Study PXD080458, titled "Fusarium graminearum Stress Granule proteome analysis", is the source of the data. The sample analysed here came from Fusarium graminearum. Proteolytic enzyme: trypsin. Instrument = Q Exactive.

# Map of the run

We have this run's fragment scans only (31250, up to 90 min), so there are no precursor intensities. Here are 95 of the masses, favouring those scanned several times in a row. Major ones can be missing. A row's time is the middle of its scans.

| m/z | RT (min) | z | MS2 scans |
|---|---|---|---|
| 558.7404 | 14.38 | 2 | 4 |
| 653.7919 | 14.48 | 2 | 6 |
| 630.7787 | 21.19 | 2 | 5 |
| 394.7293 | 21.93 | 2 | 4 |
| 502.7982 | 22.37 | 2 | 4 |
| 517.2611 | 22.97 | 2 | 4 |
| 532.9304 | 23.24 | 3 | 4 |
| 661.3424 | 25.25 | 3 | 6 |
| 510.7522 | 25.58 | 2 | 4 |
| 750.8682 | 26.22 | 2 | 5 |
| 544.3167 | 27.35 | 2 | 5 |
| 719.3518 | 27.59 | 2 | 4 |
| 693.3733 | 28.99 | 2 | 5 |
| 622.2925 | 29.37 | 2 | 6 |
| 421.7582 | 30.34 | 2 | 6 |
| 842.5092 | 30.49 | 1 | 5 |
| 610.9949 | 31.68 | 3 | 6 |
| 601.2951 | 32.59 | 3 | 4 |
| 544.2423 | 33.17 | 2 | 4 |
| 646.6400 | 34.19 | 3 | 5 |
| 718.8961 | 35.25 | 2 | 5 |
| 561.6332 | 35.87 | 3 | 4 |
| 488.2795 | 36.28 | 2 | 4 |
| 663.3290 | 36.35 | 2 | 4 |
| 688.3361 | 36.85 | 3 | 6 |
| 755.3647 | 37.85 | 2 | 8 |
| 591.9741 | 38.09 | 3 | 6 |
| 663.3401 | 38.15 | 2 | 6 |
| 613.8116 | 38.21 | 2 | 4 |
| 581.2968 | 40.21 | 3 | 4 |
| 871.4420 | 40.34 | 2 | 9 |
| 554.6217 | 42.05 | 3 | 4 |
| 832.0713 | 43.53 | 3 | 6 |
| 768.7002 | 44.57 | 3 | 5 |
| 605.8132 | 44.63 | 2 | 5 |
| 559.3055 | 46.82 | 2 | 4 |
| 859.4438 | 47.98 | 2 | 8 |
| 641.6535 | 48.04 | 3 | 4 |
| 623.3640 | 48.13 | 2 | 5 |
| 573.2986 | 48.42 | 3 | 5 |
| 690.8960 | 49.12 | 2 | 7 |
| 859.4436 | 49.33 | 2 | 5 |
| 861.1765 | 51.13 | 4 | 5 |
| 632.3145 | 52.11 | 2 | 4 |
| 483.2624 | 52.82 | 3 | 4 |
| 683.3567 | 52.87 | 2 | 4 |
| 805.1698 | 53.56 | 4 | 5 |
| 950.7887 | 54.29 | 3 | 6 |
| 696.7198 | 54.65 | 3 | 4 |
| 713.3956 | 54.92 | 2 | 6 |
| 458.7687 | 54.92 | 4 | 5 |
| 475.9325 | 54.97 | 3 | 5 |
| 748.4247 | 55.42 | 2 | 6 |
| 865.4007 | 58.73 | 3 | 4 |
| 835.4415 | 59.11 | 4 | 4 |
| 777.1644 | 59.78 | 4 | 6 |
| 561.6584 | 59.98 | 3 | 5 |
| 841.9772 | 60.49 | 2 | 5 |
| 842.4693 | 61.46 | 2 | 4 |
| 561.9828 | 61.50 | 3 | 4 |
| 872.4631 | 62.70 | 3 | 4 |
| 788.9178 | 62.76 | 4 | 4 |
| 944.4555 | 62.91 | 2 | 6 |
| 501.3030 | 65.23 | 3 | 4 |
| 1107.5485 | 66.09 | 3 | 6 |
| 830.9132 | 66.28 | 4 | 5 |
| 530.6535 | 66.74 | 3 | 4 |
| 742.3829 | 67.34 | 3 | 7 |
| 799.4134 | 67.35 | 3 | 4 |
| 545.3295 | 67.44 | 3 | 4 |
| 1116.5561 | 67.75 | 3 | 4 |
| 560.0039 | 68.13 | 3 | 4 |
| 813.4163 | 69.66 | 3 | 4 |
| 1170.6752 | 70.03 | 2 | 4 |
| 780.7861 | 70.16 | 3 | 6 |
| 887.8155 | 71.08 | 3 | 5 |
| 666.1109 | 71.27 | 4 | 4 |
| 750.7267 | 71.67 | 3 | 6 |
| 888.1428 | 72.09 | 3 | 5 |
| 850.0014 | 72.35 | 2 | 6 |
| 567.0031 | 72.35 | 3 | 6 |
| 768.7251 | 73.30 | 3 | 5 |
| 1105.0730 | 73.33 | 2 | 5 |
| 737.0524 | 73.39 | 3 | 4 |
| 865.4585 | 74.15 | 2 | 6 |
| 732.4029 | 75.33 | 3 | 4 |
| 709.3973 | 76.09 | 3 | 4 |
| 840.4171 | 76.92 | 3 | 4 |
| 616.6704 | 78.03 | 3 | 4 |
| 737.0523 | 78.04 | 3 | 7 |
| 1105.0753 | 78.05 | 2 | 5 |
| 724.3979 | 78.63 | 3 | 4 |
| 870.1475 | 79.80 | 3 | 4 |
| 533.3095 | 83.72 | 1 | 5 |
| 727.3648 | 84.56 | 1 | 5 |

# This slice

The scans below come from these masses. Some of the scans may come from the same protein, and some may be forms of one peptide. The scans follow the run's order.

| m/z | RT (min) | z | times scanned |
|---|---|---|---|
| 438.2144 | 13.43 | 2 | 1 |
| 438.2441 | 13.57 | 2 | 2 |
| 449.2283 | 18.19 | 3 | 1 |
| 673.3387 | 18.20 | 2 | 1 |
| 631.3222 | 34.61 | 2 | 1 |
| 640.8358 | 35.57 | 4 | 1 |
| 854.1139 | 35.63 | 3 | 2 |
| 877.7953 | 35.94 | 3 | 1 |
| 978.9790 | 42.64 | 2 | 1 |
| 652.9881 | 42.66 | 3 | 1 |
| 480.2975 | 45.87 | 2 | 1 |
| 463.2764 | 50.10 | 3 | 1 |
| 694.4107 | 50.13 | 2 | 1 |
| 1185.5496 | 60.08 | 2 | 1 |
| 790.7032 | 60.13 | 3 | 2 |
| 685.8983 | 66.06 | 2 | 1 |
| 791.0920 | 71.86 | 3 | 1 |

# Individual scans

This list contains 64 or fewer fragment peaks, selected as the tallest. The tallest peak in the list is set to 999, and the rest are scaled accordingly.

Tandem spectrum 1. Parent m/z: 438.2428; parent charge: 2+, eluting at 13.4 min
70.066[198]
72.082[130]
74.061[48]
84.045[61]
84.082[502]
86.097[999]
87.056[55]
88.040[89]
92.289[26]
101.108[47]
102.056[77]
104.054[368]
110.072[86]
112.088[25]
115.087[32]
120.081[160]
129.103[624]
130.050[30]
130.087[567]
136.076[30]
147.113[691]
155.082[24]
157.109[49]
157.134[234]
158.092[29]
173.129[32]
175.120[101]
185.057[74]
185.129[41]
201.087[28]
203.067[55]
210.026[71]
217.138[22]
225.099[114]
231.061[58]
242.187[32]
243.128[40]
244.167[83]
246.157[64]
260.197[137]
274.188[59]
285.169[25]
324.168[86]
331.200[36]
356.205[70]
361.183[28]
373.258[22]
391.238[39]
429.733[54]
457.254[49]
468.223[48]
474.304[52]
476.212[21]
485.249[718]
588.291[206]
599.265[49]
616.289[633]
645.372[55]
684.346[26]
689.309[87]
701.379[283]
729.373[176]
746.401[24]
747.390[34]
Peptide: RQAEMLK
Certainty: 0.99
Annotation: 84.045 (Imm-E-H2O); 84.082 (Imm-K-NH3); 86.097 (Imm-L/I); 101.108 (Imm-K); 102.056 (Imm-E); 104.054 (Imm-M); 112.088 (Imm-R-NH3); 129.103 (y1-H2O); 130.087 (y1-NH3); 147.113 (y1); 201.087 (internal AE); 242.187 (y2-H2O); 243.128 (b4++); 260.197 (y2); 285.169 (b2); 356.205 (b3); 391.238 (y3); 429.733 (parent-NH3++); 457.254 (a4); 468.223 (b4-NH3); 485.249 (b4); 588.291 (a5); 599.265 (b5-NH3); 616.289 (b5); 701.379 (a6); 729.373 (b6)

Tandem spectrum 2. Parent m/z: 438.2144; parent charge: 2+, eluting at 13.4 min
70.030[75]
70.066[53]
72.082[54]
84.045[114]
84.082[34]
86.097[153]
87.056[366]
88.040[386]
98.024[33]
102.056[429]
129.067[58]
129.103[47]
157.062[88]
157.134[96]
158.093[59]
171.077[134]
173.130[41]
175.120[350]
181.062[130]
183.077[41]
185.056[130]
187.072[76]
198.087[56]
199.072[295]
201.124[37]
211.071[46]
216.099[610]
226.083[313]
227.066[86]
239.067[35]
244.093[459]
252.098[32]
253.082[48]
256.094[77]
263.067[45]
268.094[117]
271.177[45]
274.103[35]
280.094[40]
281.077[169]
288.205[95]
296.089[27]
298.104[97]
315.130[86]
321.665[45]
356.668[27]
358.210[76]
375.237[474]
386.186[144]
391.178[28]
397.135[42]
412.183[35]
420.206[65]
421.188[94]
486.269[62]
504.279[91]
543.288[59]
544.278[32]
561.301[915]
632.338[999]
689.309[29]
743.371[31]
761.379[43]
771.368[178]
Peptide: NEAGESLR
Certainty: 0.99
Annotation: 84.045 (Imm-E-H2O); 86.097 (Imm-L/I); 87.056 (a1); 102.056 (Imm-E); 129.067 (internal AG); 158.093 (y1-NH3); 173.130 (internal SL-CO); 175.120 (y1); 187.072 (internal GE); 201.124 (internal SL); 216.099 (a2); 226.083 (b2-H2O); 227.066 (b2-NH3); 244.093 (b2); 256.094 (internal GES-H2O); 271.177 (y2-NH3); 274.103 (internal GES); 288.205 (y2); 298.104 (b3-NH3); 315.130 (b3); 358.210 (y3-NH3); 375.237 (y3); 486.269 (y4-H2O); 504.279 (y4); 543.288 (y5-H2O); 544.278 (y5-NH3); 561.301 (y5); 632.338 (y6); 743.371 (y7-H2O); 761.379 (y7)

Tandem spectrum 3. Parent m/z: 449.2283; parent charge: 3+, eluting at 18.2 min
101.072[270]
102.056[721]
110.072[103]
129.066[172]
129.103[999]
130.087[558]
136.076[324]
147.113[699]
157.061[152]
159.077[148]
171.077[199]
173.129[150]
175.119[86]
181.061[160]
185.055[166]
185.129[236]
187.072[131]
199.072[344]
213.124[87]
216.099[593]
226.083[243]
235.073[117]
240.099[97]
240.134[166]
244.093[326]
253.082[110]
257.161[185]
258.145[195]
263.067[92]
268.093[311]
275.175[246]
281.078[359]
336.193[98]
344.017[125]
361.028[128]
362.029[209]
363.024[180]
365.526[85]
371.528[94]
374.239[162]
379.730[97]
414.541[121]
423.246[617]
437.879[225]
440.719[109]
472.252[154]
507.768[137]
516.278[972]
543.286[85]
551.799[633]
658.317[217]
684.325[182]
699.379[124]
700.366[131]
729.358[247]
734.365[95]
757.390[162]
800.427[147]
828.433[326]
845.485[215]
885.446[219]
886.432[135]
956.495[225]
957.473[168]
Peptide: NEAGESLRDVQK
Certainty: 0.99
Annotation: 101.072 (Imm-Q); 102.056 (Imm-E); 129.103 (y1-H2O); 130.087 (y1-NH3); 147.113 (y1); 216.099 (a2); 226.083 (b2-H2O); 244.093 (b2); 257.161 (y2-H2O); 258.145 (y2-NH3); 275.175 (y2); 374.239 (y3); 379.730 (y6++); 423.246 (y7++); 472.252 (internal SLRD); 507.768 (y9-NH3++); 516.278 (y9++); 543.286 (y10-NH3++); 551.799 (y10++); 845.485 (y7)

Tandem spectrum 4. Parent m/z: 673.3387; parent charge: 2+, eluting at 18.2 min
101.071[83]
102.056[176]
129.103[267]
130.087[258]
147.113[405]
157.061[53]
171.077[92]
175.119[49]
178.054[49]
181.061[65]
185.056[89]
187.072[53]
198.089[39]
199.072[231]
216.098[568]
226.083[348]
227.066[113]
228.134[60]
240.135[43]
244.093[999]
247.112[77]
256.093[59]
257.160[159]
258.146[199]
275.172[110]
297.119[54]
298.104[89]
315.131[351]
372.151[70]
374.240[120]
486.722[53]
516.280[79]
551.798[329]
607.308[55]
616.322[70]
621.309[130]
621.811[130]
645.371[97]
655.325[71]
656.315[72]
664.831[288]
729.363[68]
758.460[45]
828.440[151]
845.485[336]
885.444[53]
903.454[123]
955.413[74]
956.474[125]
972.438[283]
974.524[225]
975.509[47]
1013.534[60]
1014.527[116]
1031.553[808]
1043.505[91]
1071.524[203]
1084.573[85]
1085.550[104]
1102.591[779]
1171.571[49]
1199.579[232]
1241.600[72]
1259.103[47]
The same neutral mass as scan 3, in a different charge state and at about the same time. Recurring here: that scan's b2, y1, y2, y3, y7, y9++ and y10++.
Peptide: NEAGESLRDVQK
Certainty: 0.99
Annotation: 101.071 (Imm-Q); 102.056 (Imm-E); 129.103 (y1-H2O); 130.087 (y1-NH3); 147.113 (y1); 187.072 (internal GE); 216.098 (a2); 226.083 (b2-H2O); 227.066 (b2-NH3); 228.134 (internal VQ); 244.093 (b2); 257.160 (y2-H2O); 258.146 (y2-NH3); 275.172 (y2); 297.119 (b3-H2O); 298.104 (b3-NH3); 315.131 (b3); 372.151 (b4); 374.240 (y3); 486.722 (b9++); 516.280 (y9++); 551.798 (y10++); 607.308 (y11-H2O++); 616.322 (y11++); 645.371 (y5); 664.831 (parent-NH3++); 758.460 (y6); 845.485 (y7); 955.413 (b9-NH3); 972.438 (b9); 974.524 (y8); 1013.534 (y9-H2O); 1014.527 (y9-NH3); 1031.553 (y9); 1071.524 (b10); 1084.573 (y10-H2O); 1085.550 (y10-NH3); 1102.591 (y10); 1171.571 (a11); 1199.579 (b11)

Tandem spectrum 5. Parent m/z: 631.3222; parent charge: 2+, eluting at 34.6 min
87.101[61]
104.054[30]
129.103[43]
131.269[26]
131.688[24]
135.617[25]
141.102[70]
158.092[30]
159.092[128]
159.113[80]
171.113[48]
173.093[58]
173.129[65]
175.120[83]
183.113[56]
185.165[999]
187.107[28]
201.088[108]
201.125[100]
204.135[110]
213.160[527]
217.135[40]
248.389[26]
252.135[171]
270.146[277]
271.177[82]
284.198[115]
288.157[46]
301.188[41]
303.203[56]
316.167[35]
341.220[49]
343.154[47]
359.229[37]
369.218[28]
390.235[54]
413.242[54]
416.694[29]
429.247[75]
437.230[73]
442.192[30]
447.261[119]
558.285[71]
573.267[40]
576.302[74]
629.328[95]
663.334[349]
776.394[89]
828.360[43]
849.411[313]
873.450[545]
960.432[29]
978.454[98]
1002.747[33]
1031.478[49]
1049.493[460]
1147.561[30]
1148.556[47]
Peptide: LVAEWSEGSVGK
Certainty: 0.99
Annotation: 129.103 (y1-H2O); 159.092 (Imm-W); 171.113 (internal VA); 173.093 (internal AE-CO); 185.165 (a2); 187.107 (y2-NH3); 201.088 (internal AE); 204.135 (y2); 213.160 (b2); 284.198 (b3); 303.203 (y3); 390.235 (y4); 413.242 (b4); 416.694 (y8-NH3++); 429.247 (y5-H2O); 447.261 (y5); 558.285 (y6-H2O); 576.302 (y6); 663.334 (y7); 849.411 (y8); 978.454 (y9); 1031.478 (y10-H2O); 1049.493 (y10); 1148.556 (y11)
Further peaks fit a co-eluting peptide: ISSVPFAEQGPK (2+, m/z 630.33): 201.125 (b2); 288.157 (b3); 301.188 (y3); 629.328 (y6); 776.394 (y7); 873.450 (y8)

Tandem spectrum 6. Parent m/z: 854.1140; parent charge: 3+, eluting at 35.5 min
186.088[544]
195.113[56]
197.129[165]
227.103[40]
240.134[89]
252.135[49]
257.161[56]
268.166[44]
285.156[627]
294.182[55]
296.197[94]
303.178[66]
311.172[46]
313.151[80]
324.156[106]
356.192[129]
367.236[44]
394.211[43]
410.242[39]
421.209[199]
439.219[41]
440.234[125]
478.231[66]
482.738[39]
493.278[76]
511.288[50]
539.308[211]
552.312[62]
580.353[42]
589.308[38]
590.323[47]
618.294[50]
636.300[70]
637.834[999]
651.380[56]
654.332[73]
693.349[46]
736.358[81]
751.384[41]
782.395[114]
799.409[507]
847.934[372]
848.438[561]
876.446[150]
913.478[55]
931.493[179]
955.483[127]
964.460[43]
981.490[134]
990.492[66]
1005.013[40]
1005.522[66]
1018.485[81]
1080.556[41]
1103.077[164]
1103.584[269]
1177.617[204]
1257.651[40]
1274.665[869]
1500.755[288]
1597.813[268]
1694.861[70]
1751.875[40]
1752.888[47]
Peptide: ANVAPVVGTGPPPEPPVQAQDVHQR
Certainty: 0.99
Annotation: 186.088 (b2); 195.113 (internal PP); 197.129 (internal PV); 227.103 (internal PE); 252.135 (internal GPP); 257.161 (a3); 268.166 (internal VAP); 285.156 (b3); 294.182 (internal PPV); 296.197 (internal PVV); 303.178 (y2); 313.151 (internal GTGP); 324.156 (internal PPE); 356.192 (b4); 367.236 (internal VAPV); 421.209 (internal PPPE); 440.234 (y3); 482.738 (y8-NH3++); 493.278 (internal PPVQA); 511.288 (internal PVVGTG); 539.308 (y4); 552.312 (b6); 589.308 (y10++); 637.834 (y11++); 651.380 (b7); 654.332 (y5); 693.349 (y12-H2O++); 782.395 (y6); 799.409 (y14++); 847.934 (y15++); 848.438 (parent-NH3+++); 876.446 (y16++); 955.483 (y18++); 964.460 (y8-NH3); 981.490 (y8); 1005.013 (y19++); 1005.522 (y19++ iso1); 1080.556 (y9); 1103.077 (y21++); 1103.584 (y21++ iso1); 1177.617 (y10); 1274.665 (y11); 1500.755 (y13); 1597.813 (y14); 1694.861 (y15); 1751.875 (y16); 1752.888 (y16 iso1)

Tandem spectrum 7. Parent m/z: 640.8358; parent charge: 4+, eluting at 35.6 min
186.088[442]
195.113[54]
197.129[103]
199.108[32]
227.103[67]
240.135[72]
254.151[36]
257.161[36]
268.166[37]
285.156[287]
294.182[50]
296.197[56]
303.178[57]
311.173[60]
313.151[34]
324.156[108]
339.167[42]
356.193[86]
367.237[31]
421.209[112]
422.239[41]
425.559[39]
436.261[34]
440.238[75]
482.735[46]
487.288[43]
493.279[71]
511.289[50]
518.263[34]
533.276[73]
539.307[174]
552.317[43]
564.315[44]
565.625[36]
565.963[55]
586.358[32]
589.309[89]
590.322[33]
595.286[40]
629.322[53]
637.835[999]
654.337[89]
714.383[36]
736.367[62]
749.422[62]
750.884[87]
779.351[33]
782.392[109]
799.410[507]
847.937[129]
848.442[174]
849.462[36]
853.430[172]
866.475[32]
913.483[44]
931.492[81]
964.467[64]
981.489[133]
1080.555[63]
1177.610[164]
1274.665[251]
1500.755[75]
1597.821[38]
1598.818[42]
The same neutral mass as scan 6, at another charge and at about the same time. Recurring here: scan 6's y10, y10++, y11, y11++, y13, y14, y14++ and y15++.
Peptide: ANVAPVVGTGPPPEPPVQAQDVHQR
Certainty: 0.99
Annotation: 186.088 (b2); 195.113 (internal PP); 197.129 (internal PV); 199.108 (internal PE-CO); 227.103 (internal PE); 257.161 (a3); 268.166 (internal VAP); 285.156 (b3); 294.182 (internal PPV); 296.197 (internal PVV); 303.178 (y2); 313.151 (internal GTGP); 324.156 (internal PPE); 339.167 (b4-NH3); 356.193 (b4); 367.237 (internal VAPV); 421.209 (internal PPPE); 422.239 (internal PPVQ); 425.559 (y11+++); 440.238 (y3); 482.735 (y8-NH3++); 493.279 (internal PPVQA); 511.289 (internal PVVGTG); 518.263 (internal PPPEP); 533.276 (y14+++); 539.307 (y4); 552.317 (b6); 565.625 (y15+++); 565.963 (y15+++ iso1); 589.309 (y10++); 629.322 (y11-NH3++); 637.835 (y11++); 654.337 (y5); 750.884 (y13++); 782.392 (y6); 799.410 (y14++); 847.937 (y15++); 848.442 (y15++ iso1); 853.430 (y7); 866.475 (b10); 964.467 (y8-NH3); 981.489 (y8); 1080.555 (y9); 1177.610 (y10); 1274.665 (y11); 1500.755 (y13); 1597.821 (y14); 1598.818 (y14 iso1)

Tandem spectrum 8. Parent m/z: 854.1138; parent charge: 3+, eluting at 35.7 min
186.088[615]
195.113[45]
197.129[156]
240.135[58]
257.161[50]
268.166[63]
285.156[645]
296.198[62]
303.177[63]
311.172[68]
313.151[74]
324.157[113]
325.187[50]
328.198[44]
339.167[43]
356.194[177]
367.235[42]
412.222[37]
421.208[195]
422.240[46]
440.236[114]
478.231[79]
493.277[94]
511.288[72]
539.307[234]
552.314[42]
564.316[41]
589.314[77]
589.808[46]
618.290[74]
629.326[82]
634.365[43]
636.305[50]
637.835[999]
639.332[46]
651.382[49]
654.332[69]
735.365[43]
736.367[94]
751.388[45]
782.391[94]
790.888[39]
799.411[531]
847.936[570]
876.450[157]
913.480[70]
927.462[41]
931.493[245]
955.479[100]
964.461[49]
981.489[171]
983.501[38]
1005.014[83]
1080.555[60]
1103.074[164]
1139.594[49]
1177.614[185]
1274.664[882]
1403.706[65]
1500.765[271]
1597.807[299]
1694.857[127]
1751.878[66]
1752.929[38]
Same precursor as scan 6 and at about the same time. Shared peaks include that scan's y14++, y15, y15++, y16, y16++, y18++, y19++ and y21++.
Peptide: ANVAPVVGTGPPPEPPVQAQDVHQR
Certainty: 0.99
Annotation: 186.088 (b2); 195.113 (internal PP); 197.129 (internal PV); 257.161 (a3); 268.166 (internal VAP); 285.156 (b3); 296.198 (internal PVV); 303.177 (y2); 313.151 (internal GTGP); 324.157 (internal PPE); 325.187 (internal PVQ); 328.198 (a4); 339.167 (b4-NH3); 356.194 (b4); 367.235 (internal VAPV); 421.208 (internal PPPE); 422.240 (internal PPVQ); 440.236 (y3); 493.277 (internal PPVQA); 511.288 (internal PVVGTG); 539.307 (y4); 552.314 (b6); 589.314 (y10++); 629.326 (y11-NH3++); 634.365 (b7-NH3); 637.835 (y11++); 651.382 (b7); 654.332 (y5); 782.391 (y6); 790.888 (y14-NH3++); 799.411 (y14++); 847.936 (y15++); 876.450 (y16++); 955.479 (y18++); 964.461 (y8-NH3); 981.489 (y8); 1005.014 (y19++); 1080.555 (y9); 1103.074 (y21++); 1177.614 (y10); 1274.664 (y11); 1403.706 (y12); 1500.765 (y13); 1597.807 (y14); 1694.857 (y15); 1751.878 (y16)

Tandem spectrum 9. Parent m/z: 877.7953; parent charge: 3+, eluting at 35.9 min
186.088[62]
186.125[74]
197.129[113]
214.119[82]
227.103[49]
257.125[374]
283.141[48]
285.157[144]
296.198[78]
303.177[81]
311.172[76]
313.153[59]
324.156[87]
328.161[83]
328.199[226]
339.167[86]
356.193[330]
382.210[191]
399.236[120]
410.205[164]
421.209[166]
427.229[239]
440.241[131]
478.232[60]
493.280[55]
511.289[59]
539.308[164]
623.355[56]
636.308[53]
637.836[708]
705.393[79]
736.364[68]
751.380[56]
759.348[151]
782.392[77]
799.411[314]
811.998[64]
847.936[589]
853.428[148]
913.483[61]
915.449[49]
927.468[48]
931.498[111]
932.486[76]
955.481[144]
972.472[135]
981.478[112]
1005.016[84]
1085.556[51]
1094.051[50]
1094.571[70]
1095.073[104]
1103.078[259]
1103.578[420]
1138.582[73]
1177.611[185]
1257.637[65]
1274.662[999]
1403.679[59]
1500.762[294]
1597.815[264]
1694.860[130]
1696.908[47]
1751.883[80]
Relative to scan 6, this peptide measures about 71.04 Da heavier. The peaks in common include scan 6's y14, y14++, y15, y15++, y16, y18++, y19++ and y21++. Shifted by that mass: scan 6's b2 to 257.125 (b3 here), b3 to 356.193 (b4 here), b4 to 427.229 (b5 here), b6 to 623.355 (b7 here).
Peptide: AANVAPVVGTGPPPEPPVQAQDVHQR
Certainty: 0.99
Annotation: 186.088 (internal AN); 186.125 (internal NV-CO); 197.129 (internal PV); 214.119 (internal NV); 227.103 (internal PE); 257.125 (b3); 285.157 (internal ANV); 296.198 (internal PVV); 303.177 (y2); 313.153 (internal GTGP); 324.156 (internal PPE); 328.161 (internal QAQ); 328.199 (a4); 339.167 (b4-NH3); 356.193 (b4); 382.210 (internal NVAP); 399.236 (a5); 410.205 (b5-NH3); 421.209 (internal PPPE); 427.229 (b5); 440.241 (y3); 493.280 (internal PPVQA); 511.289 (internal PVVGTG); 539.308 (y4); 623.355 (b7); 637.836 (y11++); 705.393 (b8-NH3); 782.392 (y6); 799.411 (y14++); 847.936 (y15++); 853.428 (y7); 955.481 (y18++); 981.478 (y8); 1005.016 (y19++); 1094.571 (y21-NH3++); 1095.073 (y21-NH3++ iso1); 1103.078 (y21++); 1103.578 (y21++ iso1); 1138.582 (y22++); 1177.611 (y10); 1257.637 (y11-NH3); 1274.662 (y11); 1500.762 (y13); 1597.815 (y14); 1694.860 (y15); 1751.883 (y16)

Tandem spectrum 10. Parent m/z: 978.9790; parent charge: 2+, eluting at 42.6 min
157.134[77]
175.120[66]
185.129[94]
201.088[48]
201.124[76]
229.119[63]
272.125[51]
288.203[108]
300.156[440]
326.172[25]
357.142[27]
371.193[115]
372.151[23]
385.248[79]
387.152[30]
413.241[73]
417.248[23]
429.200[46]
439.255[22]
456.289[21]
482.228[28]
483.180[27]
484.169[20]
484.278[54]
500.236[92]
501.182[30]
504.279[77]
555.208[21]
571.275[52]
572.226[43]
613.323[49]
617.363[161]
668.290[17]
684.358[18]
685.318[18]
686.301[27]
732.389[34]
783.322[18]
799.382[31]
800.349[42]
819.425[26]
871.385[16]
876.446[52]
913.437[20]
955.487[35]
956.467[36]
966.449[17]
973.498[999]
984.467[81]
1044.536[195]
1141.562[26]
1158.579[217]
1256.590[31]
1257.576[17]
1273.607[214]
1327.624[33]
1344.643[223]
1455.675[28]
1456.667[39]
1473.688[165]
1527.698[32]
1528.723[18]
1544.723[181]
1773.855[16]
Peptide: AIDIAEADNAPGSDISEIR
Certainty: 0.99
Annotation: 157.134 (a2); 175.120 (y1); 185.129 (b2); 201.088 (internal AE); 201.124 (internal IS); 229.119 (internal ID); 272.125 (internal AEA); 288.203 (y2); 300.156 (b3); 357.142 (internal PGSD); 372.151 (internal ADNA); 385.248 (a4); 387.152 (internal AEAD); 413.241 (b4); 417.248 (y3); 429.200 (internal DIAE); 484.278 (b5); 504.279 (y4); 571.275 (y11-NH3++); 613.323 (b6); 617.363 (y5); 684.358 (b7); 732.389 (y6); 799.382 (b8); 819.425 (y7); 876.446 (y8); 913.437 (b9); 955.487 (y9-H2O); 956.467 (y9-NH3); 966.449 (b10-H2O); 973.498 (y9); 984.467 (b10); 1044.536 (y10); 1141.562 (y11-NH3); 1158.579 (y11); 1256.590 (y12-NH3); 1273.607 (y12); 1327.624 (y13-NH3); 1344.643 (y13); 1455.675 (y14-H2O); 1456.667 (y14-NH3); 1473.688 (y14); 1527.698 (y15-NH3); 1544.723 (y15)

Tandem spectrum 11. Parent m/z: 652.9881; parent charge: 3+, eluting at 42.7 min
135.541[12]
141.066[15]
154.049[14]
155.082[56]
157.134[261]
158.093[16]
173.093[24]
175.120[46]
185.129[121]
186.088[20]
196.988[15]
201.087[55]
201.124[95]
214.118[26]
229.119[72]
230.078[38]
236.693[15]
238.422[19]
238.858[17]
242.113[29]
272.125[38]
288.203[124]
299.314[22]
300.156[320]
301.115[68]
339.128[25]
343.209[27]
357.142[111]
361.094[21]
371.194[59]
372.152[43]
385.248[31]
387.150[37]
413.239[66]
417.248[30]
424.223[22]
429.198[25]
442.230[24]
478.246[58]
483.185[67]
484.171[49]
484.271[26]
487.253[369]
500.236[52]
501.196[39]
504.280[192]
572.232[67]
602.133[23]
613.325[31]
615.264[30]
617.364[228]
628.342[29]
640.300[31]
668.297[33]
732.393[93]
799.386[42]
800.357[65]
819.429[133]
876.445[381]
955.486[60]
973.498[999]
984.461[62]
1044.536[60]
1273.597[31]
The same neutral mass as scan 10, at another charge and at about the same time. Recurring here: scan 10's y4, y5, y6, y7, y8, y9, y10 and y12.
Peptide: AIDIAEADNAPGSDISEIR
Certainty: 0.99
Annotation: 155.082 (internal PG); 157.134 (a2); 158.093 (y1-NH3); 173.093 (internal AE-CO); 175.120 (y1); 185.129 (b2); 186.088 (internal NA); 201.087 (internal AE); 201.124 (internal IS); 229.119 (internal ID); 230.078 (internal DN); 242.113 (internal PGS); 272.125 (internal AEA); 288.203 (y2); 300.156 (b3); 301.115 (internal ADN); 357.142 (internal PGSD); 372.152 (internal ADNA); 385.248 (a4); 387.150 (internal AEAD); 413.239 (b4); 417.248 (y3); 429.198 (internal DIAE); 478.246 (y9-H2O++); 484.271 (b5); 487.253 (y9++); 504.280 (y4); 613.325 (b6); 617.364 (y5); 732.393 (y6); 799.386 (b8); 819.429 (y7); 876.445 (y8); 955.486 (y9-H2O); 973.498 (y9); 984.461 (b10); 1044.536 (y10); 1273.597 (y12)

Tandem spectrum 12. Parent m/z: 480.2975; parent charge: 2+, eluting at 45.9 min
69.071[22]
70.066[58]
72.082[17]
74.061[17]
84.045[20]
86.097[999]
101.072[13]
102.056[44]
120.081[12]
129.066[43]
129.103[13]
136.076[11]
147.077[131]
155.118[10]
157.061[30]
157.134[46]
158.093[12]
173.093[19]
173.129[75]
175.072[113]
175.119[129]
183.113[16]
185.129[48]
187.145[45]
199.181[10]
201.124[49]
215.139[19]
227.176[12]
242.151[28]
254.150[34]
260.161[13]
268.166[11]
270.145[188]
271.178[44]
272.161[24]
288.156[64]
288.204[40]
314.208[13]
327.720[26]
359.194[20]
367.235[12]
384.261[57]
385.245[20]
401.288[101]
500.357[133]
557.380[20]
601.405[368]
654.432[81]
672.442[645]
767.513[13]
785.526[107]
Peptide: SSIATVLLR
Certainty: 0.99
Annotation: 72.082 (Imm-V); 74.061 (Imm-T); 86.097 (Imm-L/I); 147.077 (a2); 157.061 (b2-H2O); 157.134 (internal IA-CO); 158.093 (y1-NH3); 173.093 (internal AT); 173.129 (internal SI-CO); 175.072 (b2); 175.119 (y1); 183.113 (internal SI-H2O); 185.129 (internal IA); 199.181 (internal LL-CO); 201.124 (internal SI); 227.176 (internal LL); 254.150 (internal SIA-H2O); 260.161 (a3); 270.145 (b3-H2O); 271.178 (y2-NH3); 272.161 (internal SIA); 288.156 (b3); 288.204 (y2); 314.208 (internal TVL); 327.720 (y6-H2O++); 359.194 (b4); 384.261 (y3-NH3); 385.245 (internal IATV); 401.288 (y3); 500.357 (y4); 601.405 (y5); 654.432 (y6-H2O); 672.442 (y6); 767.513 (y7-H2O); 785.526 (y7)

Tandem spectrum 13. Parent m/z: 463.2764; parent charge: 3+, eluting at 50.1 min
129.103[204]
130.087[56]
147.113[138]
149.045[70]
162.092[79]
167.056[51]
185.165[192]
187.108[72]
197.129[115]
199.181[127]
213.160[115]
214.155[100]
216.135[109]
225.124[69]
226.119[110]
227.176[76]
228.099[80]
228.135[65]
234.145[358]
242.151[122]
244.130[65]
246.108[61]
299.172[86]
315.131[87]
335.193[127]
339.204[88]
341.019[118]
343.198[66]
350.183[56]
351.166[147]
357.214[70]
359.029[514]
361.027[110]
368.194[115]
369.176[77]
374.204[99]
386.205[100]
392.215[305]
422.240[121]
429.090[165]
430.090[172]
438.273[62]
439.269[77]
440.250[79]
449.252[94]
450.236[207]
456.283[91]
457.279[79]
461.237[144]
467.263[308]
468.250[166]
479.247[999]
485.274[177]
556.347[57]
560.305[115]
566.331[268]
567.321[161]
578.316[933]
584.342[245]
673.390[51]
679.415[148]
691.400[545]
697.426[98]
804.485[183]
Peptide: QLGSVVLLVSGTSK
Certainty: 0.99
Annotation: 129.103 (y1-H2O); 130.087 (y1-NH3); 147.113 (y1); 185.165 (internal VL-CO); 187.108 (internal SV); 199.181 (internal LL-CO); 213.160 (internal VL); 214.155 (a2); 216.135 (y2-H2O); 225.124 (b2-NH3); 226.119 (internal GSV-H2O); 227.176 (internal LL); 228.099 (internal SGT-H2O); 234.145 (y2); 242.151 (b2); 244.130 (internal GSV); 246.108 (internal SGT); 299.172 (b3); 335.193 (y3); 343.198 (internal GSVV); 357.214 (internal LGSV); 368.194 (b4-H2O); 369.176 (b4-NH3); 374.204 (y4-H2O); 386.205 (b4); 392.215 (y4); 457.279 (parent-H2O+++); 461.237 (y5-H2O); 467.263 (b5-H2O); 468.250 (b5-NH3); 479.247 (y5); 485.274 (b5); 556.347 (a6); 560.305 (y6-H2O); 566.331 (b6-H2O); 578.316 (y6); 584.342 (b6); 673.390 (y7-H2O); 679.415 (b7-H2O); 691.400 (y7); 697.426 (b7); 804.485 (y8)

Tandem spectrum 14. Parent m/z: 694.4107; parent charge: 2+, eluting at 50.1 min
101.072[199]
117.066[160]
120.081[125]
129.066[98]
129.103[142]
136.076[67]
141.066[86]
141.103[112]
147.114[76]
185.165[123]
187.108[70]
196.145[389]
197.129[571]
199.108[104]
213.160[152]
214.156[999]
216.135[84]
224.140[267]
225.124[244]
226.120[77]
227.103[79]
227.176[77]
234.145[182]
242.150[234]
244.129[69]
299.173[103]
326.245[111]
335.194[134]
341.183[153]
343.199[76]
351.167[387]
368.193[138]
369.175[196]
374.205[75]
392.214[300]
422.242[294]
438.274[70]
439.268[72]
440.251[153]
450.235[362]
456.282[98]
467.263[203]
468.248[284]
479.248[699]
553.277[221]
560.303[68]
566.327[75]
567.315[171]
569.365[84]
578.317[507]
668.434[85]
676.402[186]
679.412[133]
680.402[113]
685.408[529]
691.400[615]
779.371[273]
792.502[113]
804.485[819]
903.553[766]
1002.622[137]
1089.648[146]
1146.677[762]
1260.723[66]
The same neutral mass as scan 13, in a different charge state and at about the same time. The peaks in common include that scan's y1, y2, y3, y4, y5, y6, y7 and y8.
Peptide: QLGSVVLLVSGTSK
Certainty: 0.99
Annotation: 101.072 (a1); 129.103 (y1-H2O); 147.114 (y1); 185.165 (internal VL-CO); 187.108 (internal SV); 213.160 (internal VL); 214.156 (a2); 216.135 (y2-H2O); 224.140 (b2-H2O); 225.124 (b2-NH3); 226.120 (internal GSV-H2O); 227.176 (internal LL); 234.145 (y2); 242.150 (b2); 244.129 (internal GSV); 299.173 (b3); 326.245 (internal VLL); 335.194 (y3); 343.199 (internal GSVV); 368.193 (b4-H2O); 369.175 (b4-NH3); 374.205 (y4-H2O); 392.214 (y4); 467.263 (b5-H2O); 468.248 (b5-NH3); 479.248 (y5); 560.303 (y6-H2O); 566.327 (b6-H2O); 567.315 (b6-NH3); 578.317 (y6); 679.412 (b7-H2O); 680.402 (b7-NH3); 685.408 (parent-H2O++); 691.400 (y7); 792.502 (b8-H2O); 804.485 (y8); 903.553 (y9); 1002.622 (y10); 1089.648 (y11); 1146.677 (y12)

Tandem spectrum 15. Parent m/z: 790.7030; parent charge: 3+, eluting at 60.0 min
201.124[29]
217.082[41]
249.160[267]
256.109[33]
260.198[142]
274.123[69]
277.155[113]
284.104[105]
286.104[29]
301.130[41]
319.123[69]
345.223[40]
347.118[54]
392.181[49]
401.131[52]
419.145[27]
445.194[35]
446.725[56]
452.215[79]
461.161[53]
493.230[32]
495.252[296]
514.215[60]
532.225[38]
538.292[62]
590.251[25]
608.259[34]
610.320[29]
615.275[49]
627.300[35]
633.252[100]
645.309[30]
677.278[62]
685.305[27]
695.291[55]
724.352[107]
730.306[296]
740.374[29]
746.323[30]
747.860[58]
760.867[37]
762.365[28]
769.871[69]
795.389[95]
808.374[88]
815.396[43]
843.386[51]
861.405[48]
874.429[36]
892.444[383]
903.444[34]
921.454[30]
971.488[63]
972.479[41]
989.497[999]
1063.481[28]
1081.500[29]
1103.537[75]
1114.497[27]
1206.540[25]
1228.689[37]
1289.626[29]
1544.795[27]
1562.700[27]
Peptide: YLDTDSILC[+57.0215]WNPPAGEYDLK
Certainty: 0.99
Annotation: 201.124 (internal SI); 217.082 (internal DT); 249.160 (a2); 260.198 (y2); 274.123 (internal LC[+57.0215]); 277.155 (b2); 301.130 (internal WN); 319.123 (internal C[+57.0215]W-CO); 347.118 (internal C[+57.0215]W); 392.181 (b3); 419.145 (internal DTDS); 445.194 (internal LDTD); 446.725 (y8++); 452.215 (internal PPAGE); 461.161 (internal C[+57.0215]WN); 493.230 (b4); 495.252 (y9++); 538.292 (y4); 590.251 (b5-H2O); 608.259 (b5); 615.275 (internal PPAGEY); 633.252 (internal PAGEYD); 645.309 (y11++); 677.278 (b6-H2O); 695.291 (b6); 724.352 (y6); 795.389 (y7); 808.374 (b7); 874.429 (y8-H2O); 892.444 (y8); 903.444 (b8-H2O); 921.454 (b8); 971.488 (y9-H2O); 989.497 (y9); 1063.481 (b9-H2O); 1103.537 (y10); 1289.626 (y11)

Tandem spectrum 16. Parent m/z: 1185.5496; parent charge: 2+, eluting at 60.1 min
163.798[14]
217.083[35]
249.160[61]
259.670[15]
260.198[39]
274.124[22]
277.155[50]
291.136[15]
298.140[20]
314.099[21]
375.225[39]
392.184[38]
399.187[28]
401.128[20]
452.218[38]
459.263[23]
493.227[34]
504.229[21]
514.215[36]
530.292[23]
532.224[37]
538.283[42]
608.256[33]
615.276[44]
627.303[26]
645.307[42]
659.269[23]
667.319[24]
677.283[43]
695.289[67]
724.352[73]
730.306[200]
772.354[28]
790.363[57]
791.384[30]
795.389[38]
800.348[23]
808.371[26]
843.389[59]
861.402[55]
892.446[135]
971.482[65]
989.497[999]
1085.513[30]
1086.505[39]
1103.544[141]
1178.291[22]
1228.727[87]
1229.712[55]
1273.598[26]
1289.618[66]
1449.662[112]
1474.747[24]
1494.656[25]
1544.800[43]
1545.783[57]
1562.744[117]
Same neutral mass as scan 15, at another charge and at about the same time. The peaks in common include that scan's y4, y6, y7, y8, y9, y10, y11 and y11++.
Peptide: YLDTDSILC[+57.0215]WNPPAGEYDLK
Certainty: 0.99
Annotation: 217.083 (internal DT); 249.160 (a2); 260.198 (y2); 274.124 (internal LC[+57.0215]); 277.155 (b2); 375.225 (y3); 392.184 (b3); 452.218 (internal PPAGE); 493.227 (b4); 538.283 (y4); 608.256 (b5); 615.276 (internal PPAGEY); 645.307 (y11++); 667.319 (y5); 677.283 (b6-H2O); 695.289 (b6); 724.352 (y6); 790.363 (b7-H2O); 795.389 (y7); 808.371 (b7); 892.446 (y8); 971.482 (y9-H2O); 989.497 (y9); 1085.513 (y10-H2O); 1086.505 (y10-NH3); 1103.544 (y10); 1289.618 (y11); 1449.662 (y12); 1562.744 (y13)

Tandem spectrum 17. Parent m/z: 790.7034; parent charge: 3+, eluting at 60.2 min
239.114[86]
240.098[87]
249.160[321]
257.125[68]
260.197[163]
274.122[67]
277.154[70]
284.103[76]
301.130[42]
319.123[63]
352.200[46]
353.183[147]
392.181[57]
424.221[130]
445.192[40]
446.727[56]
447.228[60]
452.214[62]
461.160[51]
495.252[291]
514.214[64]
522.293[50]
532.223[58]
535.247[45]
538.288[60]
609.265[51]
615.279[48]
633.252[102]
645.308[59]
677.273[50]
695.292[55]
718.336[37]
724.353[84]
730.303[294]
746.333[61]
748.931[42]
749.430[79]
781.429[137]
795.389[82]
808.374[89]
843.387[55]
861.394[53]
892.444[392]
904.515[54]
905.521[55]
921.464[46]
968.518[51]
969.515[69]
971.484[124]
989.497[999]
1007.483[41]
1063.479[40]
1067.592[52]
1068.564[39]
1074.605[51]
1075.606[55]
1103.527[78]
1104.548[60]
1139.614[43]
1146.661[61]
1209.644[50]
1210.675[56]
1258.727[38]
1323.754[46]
Same precursor as scan 15 and at about the same time. Shared peaks include that scan's y6, y7, y8, y8++, y9, y9++, y10 and y11++.
Peptide: YLDTDSILC[+57.0215]WNPPAGEYDLK
Certainty: 0.99
Annotation: 249.160 (a2); 260.197 (y2); 274.122 (internal LC[+57.0215]); 277.154 (b2); 301.130 (internal WN); 392.181 (b3); 445.192 (internal LDTD); 446.727 (y8++); 447.228 (y8++ iso1); 452.214 (internal PPAGE); 461.160 (internal C[+57.0215]WN); 495.252 (y9++); 538.288 (y4); 615.279 (internal PPAGEY); 633.252 (internal PAGEYD); 645.308 (y11++); 677.273 (b6-H2O); 695.292 (b6); 724.353 (y6); 795.389 (y7); 808.374 (b7); 892.444 (y8); 921.464 (b8); 971.484 (y9-H2O); 989.497 (y9); 1063.479 (b9-H2O); 1103.527 (y10)

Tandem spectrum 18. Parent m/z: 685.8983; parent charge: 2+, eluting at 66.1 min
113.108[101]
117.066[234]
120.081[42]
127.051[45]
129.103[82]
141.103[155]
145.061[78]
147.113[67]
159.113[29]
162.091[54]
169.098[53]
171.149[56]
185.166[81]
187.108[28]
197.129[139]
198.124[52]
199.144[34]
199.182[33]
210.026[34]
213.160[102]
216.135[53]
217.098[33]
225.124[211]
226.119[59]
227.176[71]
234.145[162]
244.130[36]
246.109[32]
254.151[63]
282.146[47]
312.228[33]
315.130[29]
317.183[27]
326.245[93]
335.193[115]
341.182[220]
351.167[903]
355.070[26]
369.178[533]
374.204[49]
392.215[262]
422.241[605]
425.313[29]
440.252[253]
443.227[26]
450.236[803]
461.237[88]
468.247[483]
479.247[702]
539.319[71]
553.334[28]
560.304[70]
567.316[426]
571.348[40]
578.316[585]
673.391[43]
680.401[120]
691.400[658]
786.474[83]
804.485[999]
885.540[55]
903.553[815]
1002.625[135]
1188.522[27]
Compared with scan 14, this peptide measures about 17.02 Da lighter. The peaks in common include scan 14's y3, y4, y5, y6, y7, y8, y9 and y10. Shifted by that mass: scan 14's b2 to 225.124, b3 to 282.146.
Peptide: [-17.0265]-QLGSVVLLVSGTSK
Certainty: 0.99
Annotation: 117.066 (internal GS-CO); 127.051 (internal GS-H2O); 129.103 (y1-H2O); 145.061 (internal GS); 147.113 (y1); 159.113 (internal SV-CO); 169.098 (internal SV-H2O); 171.149 (internal VV-CO); 185.166 (internal VL-CO); 187.108 (internal SV); 197.129 (a2); 199.144 (internal VV); 199.182 (internal LL-CO); 213.160 (internal VL); 216.135 (y2-H2O); 225.124 (b2); 226.119 (internal GSV-H2O); 227.176 (internal LL); 234.145 (y2); 244.130 (internal GSV); 246.109 (internal SGT); 254.151 (a3); 282.146 (b3); 312.228 (internal VVL); 317.183 (y3-H2O); 326.245 (internal VLL); 335.193 (y3); 341.182 (a4); 351.167 (b4-H2O); 369.178 (b4); 374.204 (y4-H2O); 392.215 (y4); 425.313 (internal VVLL); 440.252 (a5); 450.236 (b5-H2O); 461.237 (y5-H2O); 468.247 (b5); 479.247 (y5); 539.319 (a6); 560.304 (y6-H2O); 567.316 (b6); 578.316 (y6); 673.391 (y7-H2O); 680.401 (b7); 691.400 (y7); 786.474 (y8-H2O); 804.485 (y8); 885.540 (y9-H2O); 903.553 (y9); 1002.625 (y10)

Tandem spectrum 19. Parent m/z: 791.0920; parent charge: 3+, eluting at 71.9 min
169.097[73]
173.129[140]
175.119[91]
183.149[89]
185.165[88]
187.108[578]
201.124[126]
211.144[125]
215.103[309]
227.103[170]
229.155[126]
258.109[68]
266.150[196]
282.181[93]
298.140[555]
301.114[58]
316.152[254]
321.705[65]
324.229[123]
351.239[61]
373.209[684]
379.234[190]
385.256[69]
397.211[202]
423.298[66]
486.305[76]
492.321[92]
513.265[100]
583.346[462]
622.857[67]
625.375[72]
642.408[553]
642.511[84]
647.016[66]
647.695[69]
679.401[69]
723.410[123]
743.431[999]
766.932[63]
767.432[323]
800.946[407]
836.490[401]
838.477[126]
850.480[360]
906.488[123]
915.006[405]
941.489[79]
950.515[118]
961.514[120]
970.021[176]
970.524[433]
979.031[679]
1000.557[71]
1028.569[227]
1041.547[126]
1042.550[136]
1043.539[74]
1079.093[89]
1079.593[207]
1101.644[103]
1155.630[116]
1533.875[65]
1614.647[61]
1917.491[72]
Peptide: DVTVQEVDGALQVFLDTRPLR
Certainty: 0.99
Annotation: 173.129 (internal VT-CO); 175.119 (y1); 183.149 (internal PL-CO); 187.108 (a2); 201.124 (internal VT); 211.144 (internal PL); 215.103 (b2); 258.109 (internal QE); 298.140 (b3-H2O); 316.152 (b3); 321.705 (y5++); 385.256 (y3); 397.211 (b4-H2O); 622.857 (y10++); 625.375 (y5-NH3); 642.408 (y5); 679.401 (y11++); 743.431 (y13++); 800.946 (y14++); 850.480 (y15++); 906.488 (y16-NH3++); 915.006 (y16++); 970.021 (y17-H2O++); 970.524 (y17-NH3++); 979.031 (y17++); 1000.557 (y8-NH3); 1028.569 (y18++); 1042.550 (b19++); 1079.093 (y19++); 1079.593 (y19++ iso1)

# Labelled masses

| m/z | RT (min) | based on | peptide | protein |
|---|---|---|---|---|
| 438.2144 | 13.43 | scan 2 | NEAGESLR | ATP synthase mitochondrial F1 complex assembly factor 2 (A0A2H3H1P3) |
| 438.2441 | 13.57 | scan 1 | RQAEMLK | ATP synthase mitochondrial F1 complex assembly factor 2 (A0A2H3H1P3) |
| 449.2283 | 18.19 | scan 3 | NEAGESLRDVQK | ATP synthase mitochondrial F1 complex assembly factor 2 (A0A2H3H1P3) |
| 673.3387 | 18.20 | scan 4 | NEAGESLRDVQK | ATP synthase mitochondrial F1 complex assembly factor 2 (A0A2H3H1P3) |
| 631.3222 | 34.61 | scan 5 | LVAEWSEGSVGK | ATP synthase mitochondrial F1 complex assembly factor 2 (A0A2H3H1P3) |
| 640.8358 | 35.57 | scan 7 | ANVAPVVGTGPPPEPPVQAQDVHQR | ATP synthase mitochondrial F1 complex assembly factor 2 (A0A2H3H1P3) |
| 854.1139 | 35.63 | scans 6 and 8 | ANVAPVVGTGPPPEPPVQAQDVHQR | ATP synthase mitochondrial F1 complex assembly factor 2 (A0A2H3H1P3) |
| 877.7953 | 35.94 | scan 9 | AANVAPVVGTGPPPEPPVQAQDVHQR | ATP synthase mitochondrial F1 complex assembly factor 2 (A0A2H3H1P3) |
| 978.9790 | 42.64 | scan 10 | AIDIAEADNAPGSDISEIR | ATP synthase mitochondrial F1 complex assembly factor 2 (A0A2H3H1P3) |
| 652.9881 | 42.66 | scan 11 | AIDIAEADNAPGSDISEIR | ATP synthase mitochondrial F1 complex assembly factor 2 (A0A2H3H1P3) |
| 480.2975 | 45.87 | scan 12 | SSIATVLLR | ATP synthase mitochondrial F1 complex assembly factor 2 (A0A2H3H1P3) |
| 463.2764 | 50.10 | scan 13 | QLGSVVLLVSGTSK | ATP synthase mitochondrial F1 complex assembly factor 2 (A0A2H3H1P3) |
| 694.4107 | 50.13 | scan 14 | QLGSVVLLVSGTSK | ATP synthase mitochondrial F1 complex assembly factor 2 (A0A2H3H1P3) |
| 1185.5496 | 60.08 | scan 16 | YLDTDSILC[+57.0215]WNPPAGEYDLK | ATP synthase mitochondrial F1 complex assembly factor 2 (A0A2H3H1P3) |
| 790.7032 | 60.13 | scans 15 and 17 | YLDTDSILC[+57.0215]WNPPAGEYDLK | ATP synthase mitochondrial F1 complex assembly factor 2 (A0A2H3H1P3) |
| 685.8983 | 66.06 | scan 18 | [-17.0265]-QLGSVVLLVSGTSK | ATP synthase mitochondrial F1 complex assembly factor 2 (A0A2H3H1P3) |
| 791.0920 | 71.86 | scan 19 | DVTVQEVDGALQVFLDTRPLR | ATP synthase mitochondrial F1 complex assembly factor 2 (A0A2H3H1P3) |

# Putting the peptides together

- Scans 1, 2, 3, 4, 5, 6, 7, 8, 9, 10, 11, 12, 13, 14, 15, 16, 17, 18 and 19: 11 peptides of ATP synthase mitochondrial F1 complex assembly factor 2 (FUG_LOCUS251763, A0A2H3H1P3, Gibberella zeae). These scans cover residues 32-57, 63-69, 93-113, 162-221, 294-305 and 351-364 of its 365 residues.